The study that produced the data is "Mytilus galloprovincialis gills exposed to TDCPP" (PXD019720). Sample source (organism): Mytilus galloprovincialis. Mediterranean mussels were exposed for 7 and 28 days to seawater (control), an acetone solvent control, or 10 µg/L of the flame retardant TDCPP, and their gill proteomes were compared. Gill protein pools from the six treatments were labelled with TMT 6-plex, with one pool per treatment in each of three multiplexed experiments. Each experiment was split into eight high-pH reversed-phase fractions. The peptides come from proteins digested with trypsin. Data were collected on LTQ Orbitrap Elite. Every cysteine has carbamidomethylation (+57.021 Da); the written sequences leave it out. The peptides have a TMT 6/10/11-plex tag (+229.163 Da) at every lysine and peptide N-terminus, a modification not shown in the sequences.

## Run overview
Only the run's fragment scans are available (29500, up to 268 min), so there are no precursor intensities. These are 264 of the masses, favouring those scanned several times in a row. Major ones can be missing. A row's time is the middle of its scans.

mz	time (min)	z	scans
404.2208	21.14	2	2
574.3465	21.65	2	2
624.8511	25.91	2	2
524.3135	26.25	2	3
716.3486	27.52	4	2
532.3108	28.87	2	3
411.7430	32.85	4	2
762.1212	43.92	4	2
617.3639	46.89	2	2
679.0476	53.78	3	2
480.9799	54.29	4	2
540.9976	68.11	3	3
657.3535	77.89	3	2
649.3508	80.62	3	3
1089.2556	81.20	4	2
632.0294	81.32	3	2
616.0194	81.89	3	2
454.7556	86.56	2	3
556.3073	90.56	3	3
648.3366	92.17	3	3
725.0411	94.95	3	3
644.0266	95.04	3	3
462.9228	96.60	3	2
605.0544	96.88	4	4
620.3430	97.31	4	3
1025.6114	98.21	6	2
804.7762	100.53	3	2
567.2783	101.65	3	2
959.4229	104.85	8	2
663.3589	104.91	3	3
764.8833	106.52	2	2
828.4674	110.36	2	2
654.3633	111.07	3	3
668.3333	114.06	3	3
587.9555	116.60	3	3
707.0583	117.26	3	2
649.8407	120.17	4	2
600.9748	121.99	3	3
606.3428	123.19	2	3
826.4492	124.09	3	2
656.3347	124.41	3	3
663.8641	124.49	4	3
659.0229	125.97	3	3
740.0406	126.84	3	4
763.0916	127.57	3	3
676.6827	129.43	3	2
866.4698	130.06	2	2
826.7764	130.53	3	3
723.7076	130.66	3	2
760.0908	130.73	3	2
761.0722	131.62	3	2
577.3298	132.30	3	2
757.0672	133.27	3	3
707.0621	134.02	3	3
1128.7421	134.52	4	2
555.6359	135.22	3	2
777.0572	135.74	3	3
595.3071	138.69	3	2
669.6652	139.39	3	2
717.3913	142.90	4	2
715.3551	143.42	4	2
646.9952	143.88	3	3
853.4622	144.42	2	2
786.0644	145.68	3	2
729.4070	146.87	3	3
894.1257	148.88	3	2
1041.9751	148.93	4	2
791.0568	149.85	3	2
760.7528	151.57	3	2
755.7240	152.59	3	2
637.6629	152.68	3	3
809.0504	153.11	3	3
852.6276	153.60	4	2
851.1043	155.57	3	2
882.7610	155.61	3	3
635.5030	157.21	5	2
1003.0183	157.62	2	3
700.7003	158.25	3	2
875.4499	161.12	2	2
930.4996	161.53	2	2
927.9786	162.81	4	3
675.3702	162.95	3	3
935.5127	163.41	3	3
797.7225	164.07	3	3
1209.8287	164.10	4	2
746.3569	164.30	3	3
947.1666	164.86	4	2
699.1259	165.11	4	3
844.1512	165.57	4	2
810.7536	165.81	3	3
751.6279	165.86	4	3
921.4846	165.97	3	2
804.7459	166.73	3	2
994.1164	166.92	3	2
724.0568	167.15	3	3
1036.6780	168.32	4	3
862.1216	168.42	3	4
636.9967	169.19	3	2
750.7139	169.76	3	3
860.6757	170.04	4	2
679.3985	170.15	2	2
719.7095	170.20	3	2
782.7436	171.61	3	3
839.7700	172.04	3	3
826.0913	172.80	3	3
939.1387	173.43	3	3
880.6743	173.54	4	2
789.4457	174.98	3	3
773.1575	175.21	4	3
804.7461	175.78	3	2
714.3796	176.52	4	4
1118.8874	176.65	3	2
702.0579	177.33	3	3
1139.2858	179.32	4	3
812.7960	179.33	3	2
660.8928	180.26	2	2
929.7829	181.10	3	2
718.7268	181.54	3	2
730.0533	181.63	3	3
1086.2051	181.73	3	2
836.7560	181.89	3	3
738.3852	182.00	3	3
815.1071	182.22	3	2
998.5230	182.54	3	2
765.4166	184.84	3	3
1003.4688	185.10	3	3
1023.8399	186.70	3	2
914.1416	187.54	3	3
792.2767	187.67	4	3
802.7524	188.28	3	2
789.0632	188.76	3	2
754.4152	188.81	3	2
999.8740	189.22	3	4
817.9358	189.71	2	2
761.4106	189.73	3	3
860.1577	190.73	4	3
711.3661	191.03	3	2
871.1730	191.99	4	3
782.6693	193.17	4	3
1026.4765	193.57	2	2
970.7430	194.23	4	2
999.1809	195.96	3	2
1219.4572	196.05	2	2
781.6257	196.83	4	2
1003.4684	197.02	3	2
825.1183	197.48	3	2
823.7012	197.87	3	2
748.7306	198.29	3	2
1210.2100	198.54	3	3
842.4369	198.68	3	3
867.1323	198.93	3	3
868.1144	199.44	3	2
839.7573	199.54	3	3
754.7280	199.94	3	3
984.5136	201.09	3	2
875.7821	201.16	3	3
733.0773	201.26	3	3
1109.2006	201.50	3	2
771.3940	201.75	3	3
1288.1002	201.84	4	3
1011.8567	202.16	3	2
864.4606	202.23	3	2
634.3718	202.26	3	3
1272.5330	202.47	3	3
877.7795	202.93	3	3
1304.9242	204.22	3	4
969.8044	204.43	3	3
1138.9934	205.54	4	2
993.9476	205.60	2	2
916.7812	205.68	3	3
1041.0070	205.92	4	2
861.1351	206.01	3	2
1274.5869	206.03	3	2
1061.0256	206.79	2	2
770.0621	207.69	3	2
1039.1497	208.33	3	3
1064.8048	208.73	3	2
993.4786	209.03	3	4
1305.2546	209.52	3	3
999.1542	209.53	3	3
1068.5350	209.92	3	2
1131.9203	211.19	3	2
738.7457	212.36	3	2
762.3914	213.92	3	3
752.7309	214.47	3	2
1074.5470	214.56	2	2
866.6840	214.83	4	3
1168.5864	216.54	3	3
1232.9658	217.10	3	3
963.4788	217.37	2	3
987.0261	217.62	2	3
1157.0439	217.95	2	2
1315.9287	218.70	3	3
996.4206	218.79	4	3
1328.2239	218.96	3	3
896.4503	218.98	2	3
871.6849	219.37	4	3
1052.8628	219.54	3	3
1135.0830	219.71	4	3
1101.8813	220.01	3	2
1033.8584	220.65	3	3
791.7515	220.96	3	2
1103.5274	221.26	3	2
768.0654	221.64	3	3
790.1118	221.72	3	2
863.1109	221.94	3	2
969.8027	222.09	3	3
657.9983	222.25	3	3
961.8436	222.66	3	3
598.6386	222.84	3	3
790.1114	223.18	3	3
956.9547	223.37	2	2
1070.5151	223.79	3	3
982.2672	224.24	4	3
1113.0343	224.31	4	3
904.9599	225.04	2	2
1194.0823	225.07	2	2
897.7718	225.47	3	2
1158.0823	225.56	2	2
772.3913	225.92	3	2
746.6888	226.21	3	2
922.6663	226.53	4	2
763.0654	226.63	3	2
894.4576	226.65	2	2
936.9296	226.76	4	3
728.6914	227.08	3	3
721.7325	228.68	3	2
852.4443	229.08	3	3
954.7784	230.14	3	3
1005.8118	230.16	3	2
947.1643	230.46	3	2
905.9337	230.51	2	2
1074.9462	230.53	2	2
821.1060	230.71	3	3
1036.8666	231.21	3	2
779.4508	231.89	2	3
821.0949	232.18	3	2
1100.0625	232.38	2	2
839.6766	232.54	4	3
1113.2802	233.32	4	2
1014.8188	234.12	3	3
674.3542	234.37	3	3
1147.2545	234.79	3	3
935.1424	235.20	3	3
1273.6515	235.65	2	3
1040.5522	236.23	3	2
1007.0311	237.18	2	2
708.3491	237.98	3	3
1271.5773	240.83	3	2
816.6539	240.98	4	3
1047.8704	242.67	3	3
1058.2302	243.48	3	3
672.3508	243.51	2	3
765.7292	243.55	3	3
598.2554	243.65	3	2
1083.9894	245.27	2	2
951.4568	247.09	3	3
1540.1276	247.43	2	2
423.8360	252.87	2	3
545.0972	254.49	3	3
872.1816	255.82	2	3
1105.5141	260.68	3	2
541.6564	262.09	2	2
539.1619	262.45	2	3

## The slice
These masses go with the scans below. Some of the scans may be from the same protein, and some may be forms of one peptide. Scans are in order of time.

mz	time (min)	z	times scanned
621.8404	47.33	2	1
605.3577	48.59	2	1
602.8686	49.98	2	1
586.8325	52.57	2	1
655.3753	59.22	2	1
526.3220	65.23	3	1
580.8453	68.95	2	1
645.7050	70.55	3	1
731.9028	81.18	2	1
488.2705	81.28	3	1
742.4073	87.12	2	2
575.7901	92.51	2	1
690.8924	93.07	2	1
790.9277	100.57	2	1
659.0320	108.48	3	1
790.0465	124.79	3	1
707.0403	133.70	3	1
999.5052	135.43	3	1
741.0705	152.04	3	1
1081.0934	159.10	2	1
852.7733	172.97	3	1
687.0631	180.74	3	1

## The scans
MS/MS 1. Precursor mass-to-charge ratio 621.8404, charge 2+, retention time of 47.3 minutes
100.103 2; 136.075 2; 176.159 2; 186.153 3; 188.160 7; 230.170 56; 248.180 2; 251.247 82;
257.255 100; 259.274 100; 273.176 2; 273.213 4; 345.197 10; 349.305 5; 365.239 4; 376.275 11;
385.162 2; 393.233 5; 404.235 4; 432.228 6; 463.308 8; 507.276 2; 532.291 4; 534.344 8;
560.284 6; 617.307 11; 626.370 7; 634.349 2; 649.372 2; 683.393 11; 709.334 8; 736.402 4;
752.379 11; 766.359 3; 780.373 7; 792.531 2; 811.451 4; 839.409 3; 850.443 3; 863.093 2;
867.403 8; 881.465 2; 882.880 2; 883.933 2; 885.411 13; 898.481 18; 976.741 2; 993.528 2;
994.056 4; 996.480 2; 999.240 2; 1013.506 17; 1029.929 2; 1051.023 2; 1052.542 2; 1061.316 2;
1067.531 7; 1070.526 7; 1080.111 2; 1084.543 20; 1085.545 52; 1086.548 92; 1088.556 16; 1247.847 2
Top candidate: YNSDGTK
Certainty: 80%
Protein: EF-hand domain-containing protein (MGAL_10B051891, A0A8B6DN95), if the peptide is right
Assigned peaks:
136.08 → imm Y
230.17 → whole tag
365.24 → a1
376.28 → y1
393.23 → b1
507.28 → b2
534.34 → y3
649.37 → y4
709.33 → b4
736.40 → y5
766.36 → b5
839.41 → a6
850.44 → y6
867.40 → b6

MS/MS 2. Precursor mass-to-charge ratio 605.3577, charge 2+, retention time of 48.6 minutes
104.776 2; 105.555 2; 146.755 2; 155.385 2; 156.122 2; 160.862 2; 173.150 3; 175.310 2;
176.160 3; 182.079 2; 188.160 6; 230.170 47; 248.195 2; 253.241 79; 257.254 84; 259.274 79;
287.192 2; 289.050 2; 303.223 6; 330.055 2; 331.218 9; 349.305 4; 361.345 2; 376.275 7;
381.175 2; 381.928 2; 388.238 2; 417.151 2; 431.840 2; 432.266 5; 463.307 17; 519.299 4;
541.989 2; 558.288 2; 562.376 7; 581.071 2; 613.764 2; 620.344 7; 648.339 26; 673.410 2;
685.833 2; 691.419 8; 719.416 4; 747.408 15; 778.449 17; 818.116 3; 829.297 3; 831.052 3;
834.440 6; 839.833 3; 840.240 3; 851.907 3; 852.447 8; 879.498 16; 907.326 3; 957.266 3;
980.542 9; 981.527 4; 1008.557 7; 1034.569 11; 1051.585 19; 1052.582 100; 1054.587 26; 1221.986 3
Top candidate: TTSEVSK
Certainty: 90%
Protein: Flotillin (MGAL_10B055719, A0A8B6CV11)
Assigned peaks:
230.17 → whole tag
303.22 → a1
331.22 → b1
376.28 → y1
432.27 → b2
463.31 → y2
519.30 → b3
562.38 → y3
620.34 → a4
648.34 → b4
673.41 → y4-H2O
691.42 → y4
719.42 → a5
747.41 → b5
778.45 → y5
834.44 → b6
879.50 → y6

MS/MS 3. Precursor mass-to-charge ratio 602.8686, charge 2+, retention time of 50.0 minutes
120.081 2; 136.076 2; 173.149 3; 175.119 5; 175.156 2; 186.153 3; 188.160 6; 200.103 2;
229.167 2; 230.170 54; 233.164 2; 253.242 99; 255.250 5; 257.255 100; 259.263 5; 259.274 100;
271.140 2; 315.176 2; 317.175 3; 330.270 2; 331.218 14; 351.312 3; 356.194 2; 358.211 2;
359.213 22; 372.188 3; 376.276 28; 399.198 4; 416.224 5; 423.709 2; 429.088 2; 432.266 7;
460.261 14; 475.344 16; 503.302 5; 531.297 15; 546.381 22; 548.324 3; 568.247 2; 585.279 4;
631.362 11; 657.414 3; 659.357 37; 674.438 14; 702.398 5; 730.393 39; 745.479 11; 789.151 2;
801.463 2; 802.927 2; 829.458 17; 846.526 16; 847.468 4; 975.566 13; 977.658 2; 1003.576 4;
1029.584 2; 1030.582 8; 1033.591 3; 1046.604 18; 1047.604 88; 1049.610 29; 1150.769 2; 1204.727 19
Top candidate: ETAQAVK
Certainty: 99%
Protein: Large ribosomal subunit protein uL22 (MGAL_10B051120, A0A8B6EA63)
Assigned peaks:
230.17 → whole tag
271.14 → internal-AQA
331.22 → a1
359.21 → b1
372.19 → internal-TAQA
376.28 → y1
432.27 → a2
460.26 → b2
475.34 → y2
503.30 → a3
531.30 → b3
546.38 → y3
631.36 → a4
657.41 → y4-NH3
659.36 → b4
674.44 → y4
702.40 → a5
730.39 → b5
745.48 → y5
801.46 → a6
829.46 → b6
846.53 → y6
1204.73 → prec

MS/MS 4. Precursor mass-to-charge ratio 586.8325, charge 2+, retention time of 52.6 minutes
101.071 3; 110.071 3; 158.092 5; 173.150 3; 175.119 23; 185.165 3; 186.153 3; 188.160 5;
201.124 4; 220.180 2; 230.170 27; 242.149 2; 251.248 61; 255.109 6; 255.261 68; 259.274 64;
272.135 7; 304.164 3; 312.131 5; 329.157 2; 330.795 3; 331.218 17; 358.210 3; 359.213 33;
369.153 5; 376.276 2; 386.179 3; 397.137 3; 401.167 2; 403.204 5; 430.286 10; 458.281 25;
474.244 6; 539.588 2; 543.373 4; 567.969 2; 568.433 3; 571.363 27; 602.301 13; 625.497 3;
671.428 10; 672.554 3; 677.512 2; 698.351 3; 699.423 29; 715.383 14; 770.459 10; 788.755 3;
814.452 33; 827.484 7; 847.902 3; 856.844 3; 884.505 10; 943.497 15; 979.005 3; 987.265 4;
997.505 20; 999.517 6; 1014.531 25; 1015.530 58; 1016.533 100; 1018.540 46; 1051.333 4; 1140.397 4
Top candidate: EVLQAGGNR
Certainty: 99%
Protein: Uncharacterized protein (MGAL_10B060076, A0A8B6C0E1)
Assigned peaks:
101.07 → imm Q
158.09 → y1-NH3
175.12 → y1
230.17 → whole tag
272.14 → y2-NH3
329.16 → y3-NH3
331.22 → a1
359.21 → b1
386.18 → y4-NH3
403.20 → y4
430.29 → a2
458.28 → b2
474.24 → y5
543.37 → a3
571.36 → b3
602.30 → y6
671.43 → a4
698.35 → y7-NH3
699.42 → b4
715.38 → y7
770.46 → b5
814.45 → y8
827.48 → b6
884.51 → b7

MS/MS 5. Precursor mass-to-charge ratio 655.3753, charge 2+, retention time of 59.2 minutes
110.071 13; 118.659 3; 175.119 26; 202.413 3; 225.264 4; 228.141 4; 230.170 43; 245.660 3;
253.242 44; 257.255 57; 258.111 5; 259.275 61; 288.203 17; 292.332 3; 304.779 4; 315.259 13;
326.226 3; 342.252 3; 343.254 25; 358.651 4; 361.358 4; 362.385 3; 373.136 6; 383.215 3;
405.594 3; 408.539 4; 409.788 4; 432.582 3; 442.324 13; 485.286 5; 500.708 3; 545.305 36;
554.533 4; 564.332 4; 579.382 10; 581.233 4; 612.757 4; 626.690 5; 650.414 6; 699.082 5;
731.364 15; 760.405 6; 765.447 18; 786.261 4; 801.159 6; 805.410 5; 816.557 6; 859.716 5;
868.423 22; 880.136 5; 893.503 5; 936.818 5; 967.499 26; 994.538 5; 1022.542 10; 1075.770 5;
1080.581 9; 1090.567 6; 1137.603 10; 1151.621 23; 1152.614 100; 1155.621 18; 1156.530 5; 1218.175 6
Top candidate: LVHADQEIR
Certainty: 99%
Protein: Major vault protein (MGAL_10B062589, A0A8B6C847)
Assigned peaks:
110.07 → imm H
175.12 → y1
230.17 → whole tag
288.20 → y2
315.26 → a1
343.25 → b1
373.14 → internal-DQE
442.32 → b2
545.31 → y4
579.38 → b3
650.41 → b4
731.36 → y6
765.45 → b5
868.42 → y7
893.50 → b6
967.50 → y8
1022.54 → b7

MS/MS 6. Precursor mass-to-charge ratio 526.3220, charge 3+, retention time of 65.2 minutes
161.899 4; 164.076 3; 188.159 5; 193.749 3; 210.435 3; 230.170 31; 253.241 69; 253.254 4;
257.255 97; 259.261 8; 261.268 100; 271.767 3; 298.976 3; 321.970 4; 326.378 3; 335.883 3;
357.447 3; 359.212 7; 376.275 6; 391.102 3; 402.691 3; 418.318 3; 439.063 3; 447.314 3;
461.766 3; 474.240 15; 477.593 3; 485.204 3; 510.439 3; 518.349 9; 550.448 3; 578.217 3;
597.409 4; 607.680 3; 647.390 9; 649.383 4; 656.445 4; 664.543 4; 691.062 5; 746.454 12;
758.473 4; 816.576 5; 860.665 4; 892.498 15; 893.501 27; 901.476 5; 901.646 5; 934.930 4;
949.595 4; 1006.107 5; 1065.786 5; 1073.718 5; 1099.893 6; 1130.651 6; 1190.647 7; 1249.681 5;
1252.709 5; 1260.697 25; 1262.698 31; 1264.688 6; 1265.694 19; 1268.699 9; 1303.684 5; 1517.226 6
Top candidate: EDKVEAAK
Certainty: 90%
Protein: a variant or close relative of Major vault protein (MGAL_10B062589, A0A8B6C847)
Assigned peaks:
230.17 → whole tag
359.21 → b1
376.28 → y1
447.31 → y2
474.24 → b2
518.35 → y3
647.39 → y4
746.45 → y5
1130.65 → b6

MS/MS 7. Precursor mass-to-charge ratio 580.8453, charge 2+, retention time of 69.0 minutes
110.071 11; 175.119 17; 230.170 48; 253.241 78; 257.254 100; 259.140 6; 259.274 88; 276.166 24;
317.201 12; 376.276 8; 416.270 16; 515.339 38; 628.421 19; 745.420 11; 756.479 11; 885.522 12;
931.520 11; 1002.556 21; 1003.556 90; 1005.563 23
Top candidate: SVVLQETR
Certainty: 99%
Protein: Coatomer subunit gamma (MGAL_10B001934, A0A8B6BSR2)
Assigned peaks:
175.12 → y1
230.17 → whole tag
259.14 → y2-NH3
276.17 → y2
317.20 → b1
416.27 → b2
515.34 → b3
628.42 → b4
745.42 → y6
756.48 → b5
885.52 → b6

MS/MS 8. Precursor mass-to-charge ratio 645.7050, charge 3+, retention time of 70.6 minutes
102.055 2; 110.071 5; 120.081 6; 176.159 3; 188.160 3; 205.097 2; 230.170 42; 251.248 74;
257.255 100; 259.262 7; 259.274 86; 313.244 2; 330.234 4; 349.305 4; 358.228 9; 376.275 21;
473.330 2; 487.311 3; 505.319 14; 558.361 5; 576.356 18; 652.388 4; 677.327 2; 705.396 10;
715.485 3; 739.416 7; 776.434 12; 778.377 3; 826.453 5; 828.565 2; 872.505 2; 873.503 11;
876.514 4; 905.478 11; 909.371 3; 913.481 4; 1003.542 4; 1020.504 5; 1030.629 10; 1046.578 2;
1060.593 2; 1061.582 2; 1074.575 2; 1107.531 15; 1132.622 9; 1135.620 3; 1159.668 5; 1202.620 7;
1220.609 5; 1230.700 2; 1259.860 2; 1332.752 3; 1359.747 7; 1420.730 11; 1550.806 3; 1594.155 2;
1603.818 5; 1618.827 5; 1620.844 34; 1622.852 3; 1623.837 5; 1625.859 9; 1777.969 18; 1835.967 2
Top candidate: QKISDEAEAEK
Certainty: 99%
Protein: Major vault protein (MGAL_10B062589, A0A8B6C847)
Assigned peaks:
102.06 → imm E
230.17 → whole tag
330.23 → a1
358.23 → b1
376.28 → y1
487.31 → y2-H2O
505.32 → y2
576.36 → y3
705.40 → y4
715.49 → b2
776.43 → y5
828.57 → b3
905.48 → y6
1020.50 → y7
1030.63 → b5
1107.53 → y8
1159.67 → b6
1202.62 → y9-H2O
1220.61 → y9
1230.70 → b7
1359.75 → b8

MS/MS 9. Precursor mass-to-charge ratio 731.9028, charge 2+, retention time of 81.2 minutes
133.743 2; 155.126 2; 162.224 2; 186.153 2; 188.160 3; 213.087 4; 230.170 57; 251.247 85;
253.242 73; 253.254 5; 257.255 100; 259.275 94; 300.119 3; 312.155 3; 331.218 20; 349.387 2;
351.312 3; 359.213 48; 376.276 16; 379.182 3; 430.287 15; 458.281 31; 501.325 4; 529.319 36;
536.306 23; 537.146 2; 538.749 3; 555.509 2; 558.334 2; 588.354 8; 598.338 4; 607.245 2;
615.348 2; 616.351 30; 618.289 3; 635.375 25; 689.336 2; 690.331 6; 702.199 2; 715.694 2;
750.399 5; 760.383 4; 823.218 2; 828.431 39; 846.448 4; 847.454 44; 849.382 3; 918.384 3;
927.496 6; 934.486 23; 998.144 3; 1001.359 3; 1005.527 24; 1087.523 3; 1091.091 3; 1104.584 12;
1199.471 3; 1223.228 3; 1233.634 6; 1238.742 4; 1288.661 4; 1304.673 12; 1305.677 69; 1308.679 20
Top candidate: EVASPDVCK
Certainty: 99%
Protein: Flotillin (MGAL_10B055719, A0A8B6CV11)
Assigned peaks:
230.17 → whole tag
300.12 → internal-SPD
312.16 → internal-PDV
331.22 → a1
359.21 → b1
376.28 → y1
430.29 → a2
458.28 → b2
501.33 → a3
529.32 → b3
536.31 → y2
588.35 → a4
598.34 → b4-H2O
616.35 → b4
635.38 → y3
750.40 → y4
828.43 → b6
847.45 → y5
927.50 → b7
934.49 → y6
1005.53 → y7
1087.52 → b8
1104.58 → y8

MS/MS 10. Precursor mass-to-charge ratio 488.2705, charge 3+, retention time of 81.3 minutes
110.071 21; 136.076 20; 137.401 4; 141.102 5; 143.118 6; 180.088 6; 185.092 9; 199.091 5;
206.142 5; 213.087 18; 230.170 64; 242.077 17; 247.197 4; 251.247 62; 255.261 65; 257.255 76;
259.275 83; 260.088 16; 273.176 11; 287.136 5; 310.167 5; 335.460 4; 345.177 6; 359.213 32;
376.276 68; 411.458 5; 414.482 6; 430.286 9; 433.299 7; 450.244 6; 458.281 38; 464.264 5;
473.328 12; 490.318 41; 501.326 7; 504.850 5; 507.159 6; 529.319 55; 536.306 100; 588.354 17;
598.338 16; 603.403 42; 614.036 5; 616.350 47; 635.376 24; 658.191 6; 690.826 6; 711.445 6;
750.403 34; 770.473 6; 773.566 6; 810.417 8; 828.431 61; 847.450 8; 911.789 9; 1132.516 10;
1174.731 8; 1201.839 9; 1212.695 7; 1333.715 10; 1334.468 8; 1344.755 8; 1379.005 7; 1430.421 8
The same neutral mass as scan 9, at another charge and at about the same time. The peaks in common include scan 9's b3, b4, b6, y1, y2, y3, y4 and y5.
Top candidate: EVASPDVCK
Certainty: 99%
Protein: Flotillin (MGAL_10B055719, A0A8B6CV11)
Assigned peaks:
230.17 → whole tag
359.21 → b1
376.28 → y1
430.29 → a2
458.28 → b2
501.33 → a3
529.32 → b3
536.31 → y2
588.35 → a4
598.34 → b4-H2O
616.35 → b4
635.38 → y3
750.40 → y4
810.42 → b6-H2O
828.43 → b6
847.45 → y5

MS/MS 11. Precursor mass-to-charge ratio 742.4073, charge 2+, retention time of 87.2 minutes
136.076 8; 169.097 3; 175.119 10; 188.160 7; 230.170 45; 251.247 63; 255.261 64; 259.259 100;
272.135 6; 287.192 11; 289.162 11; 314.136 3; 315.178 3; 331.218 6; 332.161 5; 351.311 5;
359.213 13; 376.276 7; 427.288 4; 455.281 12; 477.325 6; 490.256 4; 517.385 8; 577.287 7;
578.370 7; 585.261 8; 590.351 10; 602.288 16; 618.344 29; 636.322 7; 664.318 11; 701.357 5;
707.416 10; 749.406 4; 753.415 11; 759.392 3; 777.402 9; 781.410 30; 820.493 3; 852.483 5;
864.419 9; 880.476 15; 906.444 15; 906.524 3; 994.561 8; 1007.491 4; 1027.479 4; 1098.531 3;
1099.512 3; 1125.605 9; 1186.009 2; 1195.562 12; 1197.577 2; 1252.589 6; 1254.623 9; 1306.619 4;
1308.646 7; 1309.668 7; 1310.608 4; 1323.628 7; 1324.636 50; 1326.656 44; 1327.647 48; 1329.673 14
Top candidate: EMSSIETTK
Certainty: 90%
Protein: a variant or close relative of Major vault protein (MGAL_10B062589, A0A8B6C847)
Assigned peaks:
230.17 → whole tag
331.22 → a1
359.21 → b1
376.28 → y1
477.33 → y2
490.26 → b2
577.29 → b3
578.37 → y3
636.32 → a4
664.32 → b4
707.42 → y4
749.41 → a5
759.39 → b5-H2O
777.40 → b5
820.49 → y5
906.44 → b6
994.56 → y7
1007.49 → b7
1125.61 → y8

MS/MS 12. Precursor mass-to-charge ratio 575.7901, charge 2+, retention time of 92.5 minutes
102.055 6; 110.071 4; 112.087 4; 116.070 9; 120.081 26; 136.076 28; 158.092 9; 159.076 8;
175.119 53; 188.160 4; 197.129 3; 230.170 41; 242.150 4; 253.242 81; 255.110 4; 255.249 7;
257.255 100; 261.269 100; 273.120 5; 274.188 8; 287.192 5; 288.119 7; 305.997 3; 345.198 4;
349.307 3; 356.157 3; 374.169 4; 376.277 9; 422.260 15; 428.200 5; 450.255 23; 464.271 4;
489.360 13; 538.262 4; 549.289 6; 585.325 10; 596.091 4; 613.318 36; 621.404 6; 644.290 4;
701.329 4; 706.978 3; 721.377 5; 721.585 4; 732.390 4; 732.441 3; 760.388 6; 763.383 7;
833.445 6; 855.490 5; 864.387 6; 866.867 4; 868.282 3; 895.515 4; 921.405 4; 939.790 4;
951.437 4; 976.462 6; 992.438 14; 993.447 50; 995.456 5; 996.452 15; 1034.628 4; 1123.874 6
Top candidate: GYYFTDR
Certainty: 98%
Protein: MAGUK p55 subfamily member 6 (MGAL_10B005294, A0A8B6DCW7)
Assigned peaks:
112.09 → imm R-NH3
120.08 → imm F
136.08 → imm Y
158.09 → y1-NH3
175.12 → y1
230.17 → whole tag
273.12 → y2-NH3
287.19 → b1
374.17 → y3-NH3
422.26 → a2
450.26 → b2
538.26 → y4
585.33 → a3
613.32 → b3
701.33 → y5
732.39 → a4
760.39 → b4
864.39 → y6
976.46 → b6

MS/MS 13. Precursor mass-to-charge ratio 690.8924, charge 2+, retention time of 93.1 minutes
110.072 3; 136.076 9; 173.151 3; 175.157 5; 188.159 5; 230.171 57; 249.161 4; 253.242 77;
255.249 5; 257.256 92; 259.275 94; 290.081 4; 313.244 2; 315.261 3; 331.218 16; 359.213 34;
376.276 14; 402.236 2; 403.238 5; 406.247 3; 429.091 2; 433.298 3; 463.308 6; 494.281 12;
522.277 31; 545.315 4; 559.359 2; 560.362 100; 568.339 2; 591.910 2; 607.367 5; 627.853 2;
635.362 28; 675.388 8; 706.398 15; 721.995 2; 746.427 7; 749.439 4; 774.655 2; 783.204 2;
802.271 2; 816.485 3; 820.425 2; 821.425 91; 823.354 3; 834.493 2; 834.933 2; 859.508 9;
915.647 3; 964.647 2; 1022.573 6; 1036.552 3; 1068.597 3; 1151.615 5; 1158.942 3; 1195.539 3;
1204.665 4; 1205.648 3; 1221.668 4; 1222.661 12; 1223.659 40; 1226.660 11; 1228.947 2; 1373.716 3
Top candidate: EYLADPSK
Certainty: 99%
Protein: 60S acidic ribosomal protein P0 (p0, B6ZCB2)
Assigned peaks:
136.08 → imm Y
230.17 → whole tag
331.22 → a1
359.21 → b1
376.28 → y1
463.31 → y2
494.28 → a2
522.28 → b2
560.36 → y3
607.37 → a3
635.36 → b3
675.39 → y4
706.40 → b4
746.43 → y5
821.43 → b5
859.51 → y6
1022.57 → y7

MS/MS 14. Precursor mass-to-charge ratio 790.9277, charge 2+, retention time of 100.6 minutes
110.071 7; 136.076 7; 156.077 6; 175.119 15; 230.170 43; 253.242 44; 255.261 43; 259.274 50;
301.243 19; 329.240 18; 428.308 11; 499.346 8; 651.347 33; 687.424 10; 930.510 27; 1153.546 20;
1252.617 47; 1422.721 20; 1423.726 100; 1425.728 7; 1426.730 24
Top candidate: VVASTQDIYAER
Certainty: 99%
Protein: Coatomer subunit gamma (MGAL_10B001934, A0A8B6BSR2)
Assigned peaks:
136.08 → imm Y
175.12 → y1
230.17 → whole tag
301.24 → a1
329.24 → b1
428.31 → b2
499.35 → b3
651.35 → y5
687.42 → b5
930.51 → b7
1153.55 → y10
1252.62 → y11

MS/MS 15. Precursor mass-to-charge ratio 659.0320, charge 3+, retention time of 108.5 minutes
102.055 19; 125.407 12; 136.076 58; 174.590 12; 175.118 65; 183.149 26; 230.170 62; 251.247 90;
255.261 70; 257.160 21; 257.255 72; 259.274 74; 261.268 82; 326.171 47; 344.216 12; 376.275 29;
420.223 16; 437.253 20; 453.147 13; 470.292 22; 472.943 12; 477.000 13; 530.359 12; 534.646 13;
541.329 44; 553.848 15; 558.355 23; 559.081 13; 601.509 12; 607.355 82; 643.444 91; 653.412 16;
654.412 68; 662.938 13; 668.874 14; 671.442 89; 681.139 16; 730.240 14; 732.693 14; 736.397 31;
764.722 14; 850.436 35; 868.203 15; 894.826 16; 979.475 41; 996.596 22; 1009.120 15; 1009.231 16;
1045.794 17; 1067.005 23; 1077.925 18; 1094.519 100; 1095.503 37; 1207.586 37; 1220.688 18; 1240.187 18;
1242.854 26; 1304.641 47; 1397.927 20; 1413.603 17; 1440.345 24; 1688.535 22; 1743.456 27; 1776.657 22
Top candidate: RTALPLDENEGIYVR
Certainty: 50%
Could also be: RTAIPLDENEGIYVR (50%)
These differ only by I and L, which have the same mass.
Protein: Major vault protein (MGAL_10B062589, A0A8B6C847)
Assigned peaks for the leading candidate:
102.06 → imm E
136.08 → imm Y
175.12 → y1
230.17 → whole tag
257.16 → y2-NH3
326.17 → internal-PLD
420.22 → y3-NH3
437.25 → y3
470.29 → b2-NH3
530.36 → a3
541.33 → b3-NH3
558.36 → b3
607.36 → y5
643.44 → a4
654.41 → b4-NH3
671.44 → b4
736.40 → y6
850.44 → y7
979.48 → y8
996.60 → b7
1094.52 → y9
1207.59 → y10
1304.64 → y11

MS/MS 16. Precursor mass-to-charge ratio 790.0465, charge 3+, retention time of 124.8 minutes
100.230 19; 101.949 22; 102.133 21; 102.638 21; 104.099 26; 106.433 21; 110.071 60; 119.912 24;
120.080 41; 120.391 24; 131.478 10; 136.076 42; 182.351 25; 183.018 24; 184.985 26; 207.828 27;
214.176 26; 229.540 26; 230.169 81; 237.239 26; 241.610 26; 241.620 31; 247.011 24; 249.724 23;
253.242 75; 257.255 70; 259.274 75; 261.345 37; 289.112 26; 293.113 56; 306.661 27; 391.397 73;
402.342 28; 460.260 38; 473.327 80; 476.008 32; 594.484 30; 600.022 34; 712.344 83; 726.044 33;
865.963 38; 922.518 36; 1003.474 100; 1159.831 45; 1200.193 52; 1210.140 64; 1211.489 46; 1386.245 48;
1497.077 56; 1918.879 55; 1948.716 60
Top candidate: TEHDFYETIQESQNIER
Certainty: 60%
Protein: MAGUK p55 subfamily member 6 (MGAL_10B005294, A0A8B6DCW7), if the peptide is right
Assigned peaks:
110.07 → imm H
120.08 → imm F
136.08 → imm Y
230.17 → whole tag
460.26 → b2
712.34 → b4
1003.47 → y8

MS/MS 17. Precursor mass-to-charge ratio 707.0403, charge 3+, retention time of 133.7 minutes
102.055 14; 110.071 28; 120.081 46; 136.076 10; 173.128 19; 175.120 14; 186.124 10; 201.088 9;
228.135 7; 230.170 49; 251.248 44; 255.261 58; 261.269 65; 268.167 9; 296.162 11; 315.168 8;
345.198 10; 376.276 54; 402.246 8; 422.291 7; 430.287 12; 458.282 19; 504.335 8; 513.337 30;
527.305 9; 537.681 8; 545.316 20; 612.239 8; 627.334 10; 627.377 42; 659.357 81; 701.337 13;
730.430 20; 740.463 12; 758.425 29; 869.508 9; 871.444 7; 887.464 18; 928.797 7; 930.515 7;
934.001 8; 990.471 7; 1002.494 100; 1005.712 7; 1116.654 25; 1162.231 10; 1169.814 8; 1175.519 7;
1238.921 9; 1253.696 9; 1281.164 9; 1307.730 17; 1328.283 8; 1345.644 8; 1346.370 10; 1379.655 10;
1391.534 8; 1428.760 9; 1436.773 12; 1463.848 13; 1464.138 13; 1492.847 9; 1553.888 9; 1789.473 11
Top candidate: DISNVEDFTELNHK
Certainty: 99%
Protein: Ubiquitin-like domain-containing CTD phosphatase 1 (MGAL_10B035025, A0A8B6FI20)
Assigned peaks:
102.06 → imm E
110.07 → imm H
120.08 → imm F
228.14 → internal-LN
230.17 → whole tag
315.17 → internal-ISN
345.20 → b1
376.28 → y1
430.29 → a2
458.28 → b2
513.34 → y2
527.31 → b3-H2O
545.32 → b3
627.38 → y3
659.36 → b4
730.43 → a5
740.46 → y4
758.43 → b5
869.51 → y5
887.46 → b6
1002.49 → b7
1379.66 → b10

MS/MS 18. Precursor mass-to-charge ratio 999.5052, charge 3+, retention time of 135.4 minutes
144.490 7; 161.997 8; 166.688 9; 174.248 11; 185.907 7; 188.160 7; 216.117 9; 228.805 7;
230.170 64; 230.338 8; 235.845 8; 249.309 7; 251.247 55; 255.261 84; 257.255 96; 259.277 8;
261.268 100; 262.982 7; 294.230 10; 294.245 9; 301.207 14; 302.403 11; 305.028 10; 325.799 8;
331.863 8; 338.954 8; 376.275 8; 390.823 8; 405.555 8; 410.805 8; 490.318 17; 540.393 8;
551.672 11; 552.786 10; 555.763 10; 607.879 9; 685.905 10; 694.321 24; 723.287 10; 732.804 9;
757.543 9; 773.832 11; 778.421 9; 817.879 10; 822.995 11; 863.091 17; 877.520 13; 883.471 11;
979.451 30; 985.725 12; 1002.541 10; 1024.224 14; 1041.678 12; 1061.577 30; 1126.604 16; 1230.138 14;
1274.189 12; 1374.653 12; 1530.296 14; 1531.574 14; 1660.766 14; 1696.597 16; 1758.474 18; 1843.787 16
Top candidate: AYDDVADKNYEEELYETNK
Certainty: 90%
Protein: MAGUK p55 subfamily member 6 (MGAL_10B005294, A0A8B6DCW7)
Assigned peaks:
230.17 → whole tag
301.21 → b1
376.28 → y1
490.32 → y2
694.32 → b4
883.47 → y5
979.45 → b7
1660.77 → y11

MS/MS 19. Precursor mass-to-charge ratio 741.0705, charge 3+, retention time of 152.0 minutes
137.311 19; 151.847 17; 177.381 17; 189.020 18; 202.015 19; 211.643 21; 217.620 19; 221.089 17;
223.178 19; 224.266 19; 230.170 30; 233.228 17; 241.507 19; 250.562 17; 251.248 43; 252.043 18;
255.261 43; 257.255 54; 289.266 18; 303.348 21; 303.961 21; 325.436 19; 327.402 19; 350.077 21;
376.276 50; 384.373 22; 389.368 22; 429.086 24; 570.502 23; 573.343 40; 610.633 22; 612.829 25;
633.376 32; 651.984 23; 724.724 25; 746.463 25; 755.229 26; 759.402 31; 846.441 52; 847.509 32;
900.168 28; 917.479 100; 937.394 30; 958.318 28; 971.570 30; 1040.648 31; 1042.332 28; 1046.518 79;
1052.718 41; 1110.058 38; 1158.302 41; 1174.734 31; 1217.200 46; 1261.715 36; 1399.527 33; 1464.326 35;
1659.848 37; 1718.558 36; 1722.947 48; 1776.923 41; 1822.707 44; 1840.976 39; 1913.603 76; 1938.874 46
Top candidate: TLEADSAELSQTLQEK
Certainty: 99%
Protein: Uncharacterized protein (MGAL_10B033180, A0A8B6FIG8)
Assigned peaks:
230.17 → whole tag
376.28 → y1
573.34 → b3
633.38 → y3
746.46 → y4
759.40 → b5
846.44 → b6
847.51 → y5
917.48 → b7
1046.52 → b8

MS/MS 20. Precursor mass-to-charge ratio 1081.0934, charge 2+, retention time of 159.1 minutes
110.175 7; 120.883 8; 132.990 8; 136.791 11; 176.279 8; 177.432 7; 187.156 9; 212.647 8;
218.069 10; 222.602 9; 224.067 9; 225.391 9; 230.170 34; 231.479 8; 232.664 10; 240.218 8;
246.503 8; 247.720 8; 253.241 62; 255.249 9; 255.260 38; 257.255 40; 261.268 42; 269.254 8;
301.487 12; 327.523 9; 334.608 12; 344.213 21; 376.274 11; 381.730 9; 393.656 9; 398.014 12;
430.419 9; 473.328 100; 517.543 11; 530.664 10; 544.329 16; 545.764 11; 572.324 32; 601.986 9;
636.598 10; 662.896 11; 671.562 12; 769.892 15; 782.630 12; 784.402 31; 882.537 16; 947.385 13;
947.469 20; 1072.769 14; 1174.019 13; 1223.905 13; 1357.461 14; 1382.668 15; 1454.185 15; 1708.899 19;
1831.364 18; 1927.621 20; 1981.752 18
Top candidate: NVEPDYLVTVDVDPK
Certainty: 90%
Protein: Selenium-binding protein 1 (MGAL_10B044391, A0A8B6CP85)
Assigned peaks:
230.17 → whole tag
344.21 → b1
376.27 → y1
473.33 → y2
544.33 → a3
572.32 → b3
784.40 → b5
947.47 → b6

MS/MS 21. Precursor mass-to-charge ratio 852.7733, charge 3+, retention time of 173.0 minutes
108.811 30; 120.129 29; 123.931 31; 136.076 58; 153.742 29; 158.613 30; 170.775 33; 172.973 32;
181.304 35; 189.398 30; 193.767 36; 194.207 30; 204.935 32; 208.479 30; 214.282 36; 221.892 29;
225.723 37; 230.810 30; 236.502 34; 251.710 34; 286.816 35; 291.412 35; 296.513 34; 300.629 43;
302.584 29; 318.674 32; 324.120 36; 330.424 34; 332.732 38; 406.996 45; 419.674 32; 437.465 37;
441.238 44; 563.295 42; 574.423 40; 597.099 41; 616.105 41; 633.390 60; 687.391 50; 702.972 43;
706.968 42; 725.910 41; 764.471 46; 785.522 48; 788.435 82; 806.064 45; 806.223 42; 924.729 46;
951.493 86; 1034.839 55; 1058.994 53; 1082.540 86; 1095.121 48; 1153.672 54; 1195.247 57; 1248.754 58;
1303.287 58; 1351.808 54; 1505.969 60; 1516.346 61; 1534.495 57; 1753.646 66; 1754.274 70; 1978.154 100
Top candidate: AVTGETYMLNQDEELWAK
Certainty: 90%
Protein: Major vault protein (MGAL_10B062589, A0A8B6C847)
Assigned peaks:
136.08 → imm Y
633.39 → y3
687.39 → b5
788.44 → b6
951.49 → b7
1082.54 → b8

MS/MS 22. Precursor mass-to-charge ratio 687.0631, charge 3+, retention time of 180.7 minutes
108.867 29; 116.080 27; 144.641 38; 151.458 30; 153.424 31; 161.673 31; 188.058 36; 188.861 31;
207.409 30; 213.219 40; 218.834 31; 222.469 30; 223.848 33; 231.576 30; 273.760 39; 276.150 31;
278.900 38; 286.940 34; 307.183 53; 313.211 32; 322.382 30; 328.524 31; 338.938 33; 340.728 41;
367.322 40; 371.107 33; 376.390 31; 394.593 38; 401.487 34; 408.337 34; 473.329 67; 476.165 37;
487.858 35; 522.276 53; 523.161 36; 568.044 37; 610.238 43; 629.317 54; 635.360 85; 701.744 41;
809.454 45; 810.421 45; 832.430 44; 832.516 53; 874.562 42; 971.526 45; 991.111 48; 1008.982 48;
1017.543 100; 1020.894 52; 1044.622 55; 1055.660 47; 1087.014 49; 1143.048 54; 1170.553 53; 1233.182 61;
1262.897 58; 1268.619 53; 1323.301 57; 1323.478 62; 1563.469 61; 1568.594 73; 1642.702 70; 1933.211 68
Top candidate: YEIPIGDVLVEEPK
Certainty: 90%
Protein: Neutral alpha-glucosidase AB (MGAL_10B088361, A0A8B6E2Z9)
Assigned peaks:
473.33 → y2
522.28 → b2
635.36 → b3
1017.54 → b7

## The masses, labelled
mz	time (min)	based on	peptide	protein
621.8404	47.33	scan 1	YNSDGTK (uncertain)	EF-hand domain-containing protein (A0A8B6DN95), if the peptide is right
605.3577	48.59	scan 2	TTSEVSK	Flotillin (A0A8B6CV11)
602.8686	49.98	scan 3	ETAQAVK	Large ribosomal subunit protein uL22 (A0A8B6EA63)
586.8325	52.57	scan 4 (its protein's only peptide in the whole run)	EVLQAGGNR	Uncharacterized protein (A0A8B6C0E1) (rests on one peptide)
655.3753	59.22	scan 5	LVHADQEIR	Major vault protein (A0A8B6C847)
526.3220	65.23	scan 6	EDKVEAAK	a variant or close relative of Major vault protein (A0A8B6C847)
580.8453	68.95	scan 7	SVVLQETR	Coatomer subunit gamma (A0A8B6BSR2)
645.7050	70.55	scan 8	QKISDEAEAEK	Major vault protein (A0A8B6C847)
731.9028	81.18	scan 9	EVASPDVCK	Flotillin (A0A8B6CV11)
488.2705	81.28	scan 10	EVASPDVCK	Flotillin (A0A8B6CV11)
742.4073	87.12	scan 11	EMSSIETTK	a variant or close relative of Major vault protein (A0A8B6C847)
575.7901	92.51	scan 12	GYYFTDR	MAGUK p55 subfamily member 6 (A0A8B6DCW7)
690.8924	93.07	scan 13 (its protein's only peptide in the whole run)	EYLADPSK	60S acidic ribosomal protein P0 (B6ZCB2) (rests on one peptide)
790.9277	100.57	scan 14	VVASTQDIYAER	Coatomer subunit gamma (A0A8B6BSR2)
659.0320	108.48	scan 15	RTALPLDENEGIYVR (I or L uncertain)	Major vault protein (A0A8B6C847)
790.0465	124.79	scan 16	TEHDFYETIQESQNIER (uncertain)	MAGUK p55 subfamily member 6 (A0A8B6DCW7), if the peptide is right
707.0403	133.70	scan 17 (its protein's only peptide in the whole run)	DISNVEDFTELNHK	Ubiquitin-like domain-containing CTD phosphatase 1 (A0A8B6FI20) (rests on one peptide)
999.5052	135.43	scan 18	AYDDVADKNYEEELYETNK	MAGUK p55 subfamily member 6 (A0A8B6DCW7)
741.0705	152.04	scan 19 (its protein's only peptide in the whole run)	TLEADSAELSQTLQEK	Uncharacterized protein (A0A8B6FIG8) (rests on one peptide)
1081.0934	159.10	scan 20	NVEPDYLVTVDVDPK	Selenium-binding protein 1 (A0A8B6CP85)
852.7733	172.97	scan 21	AVTGETYMLNQDEELWAK	Major vault protein (A0A8B6C847)
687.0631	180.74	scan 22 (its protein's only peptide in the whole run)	YEIPIGDVLVEEPK	Neutral alpha-glucosidase AB (A0A8B6E2Z9) (rests on one peptide)

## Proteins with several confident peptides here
- Scans 2, 9 and 10: 2 peptides of Flotillin (MGAL_10B055719, A0A8B6CV11). These scans cover residues 136-144 and 389-395 of its 424 residues.
- Scans 5, 6, 8, 11, 15 and 21: 6 peptides of Major vault protein (MGAL_10B062589, A0A8B6C847) or of its close relatives.
- Scans 7 and 14: 2 peptides of Coatomer subunit gamma (MGAL_10B001934, A0A8B6BSR2). These scans cover residues 25-32 and 605-616 of its 874 residues.
- Scans 12 and 18: 2 peptides of MAGUK p55 subfamily member 6 (MGAL_10B005294, A0A8B6DCW7). These scans cover residues 110-128 and 405-411 of its 569 residues. Scan 16 may belong here too.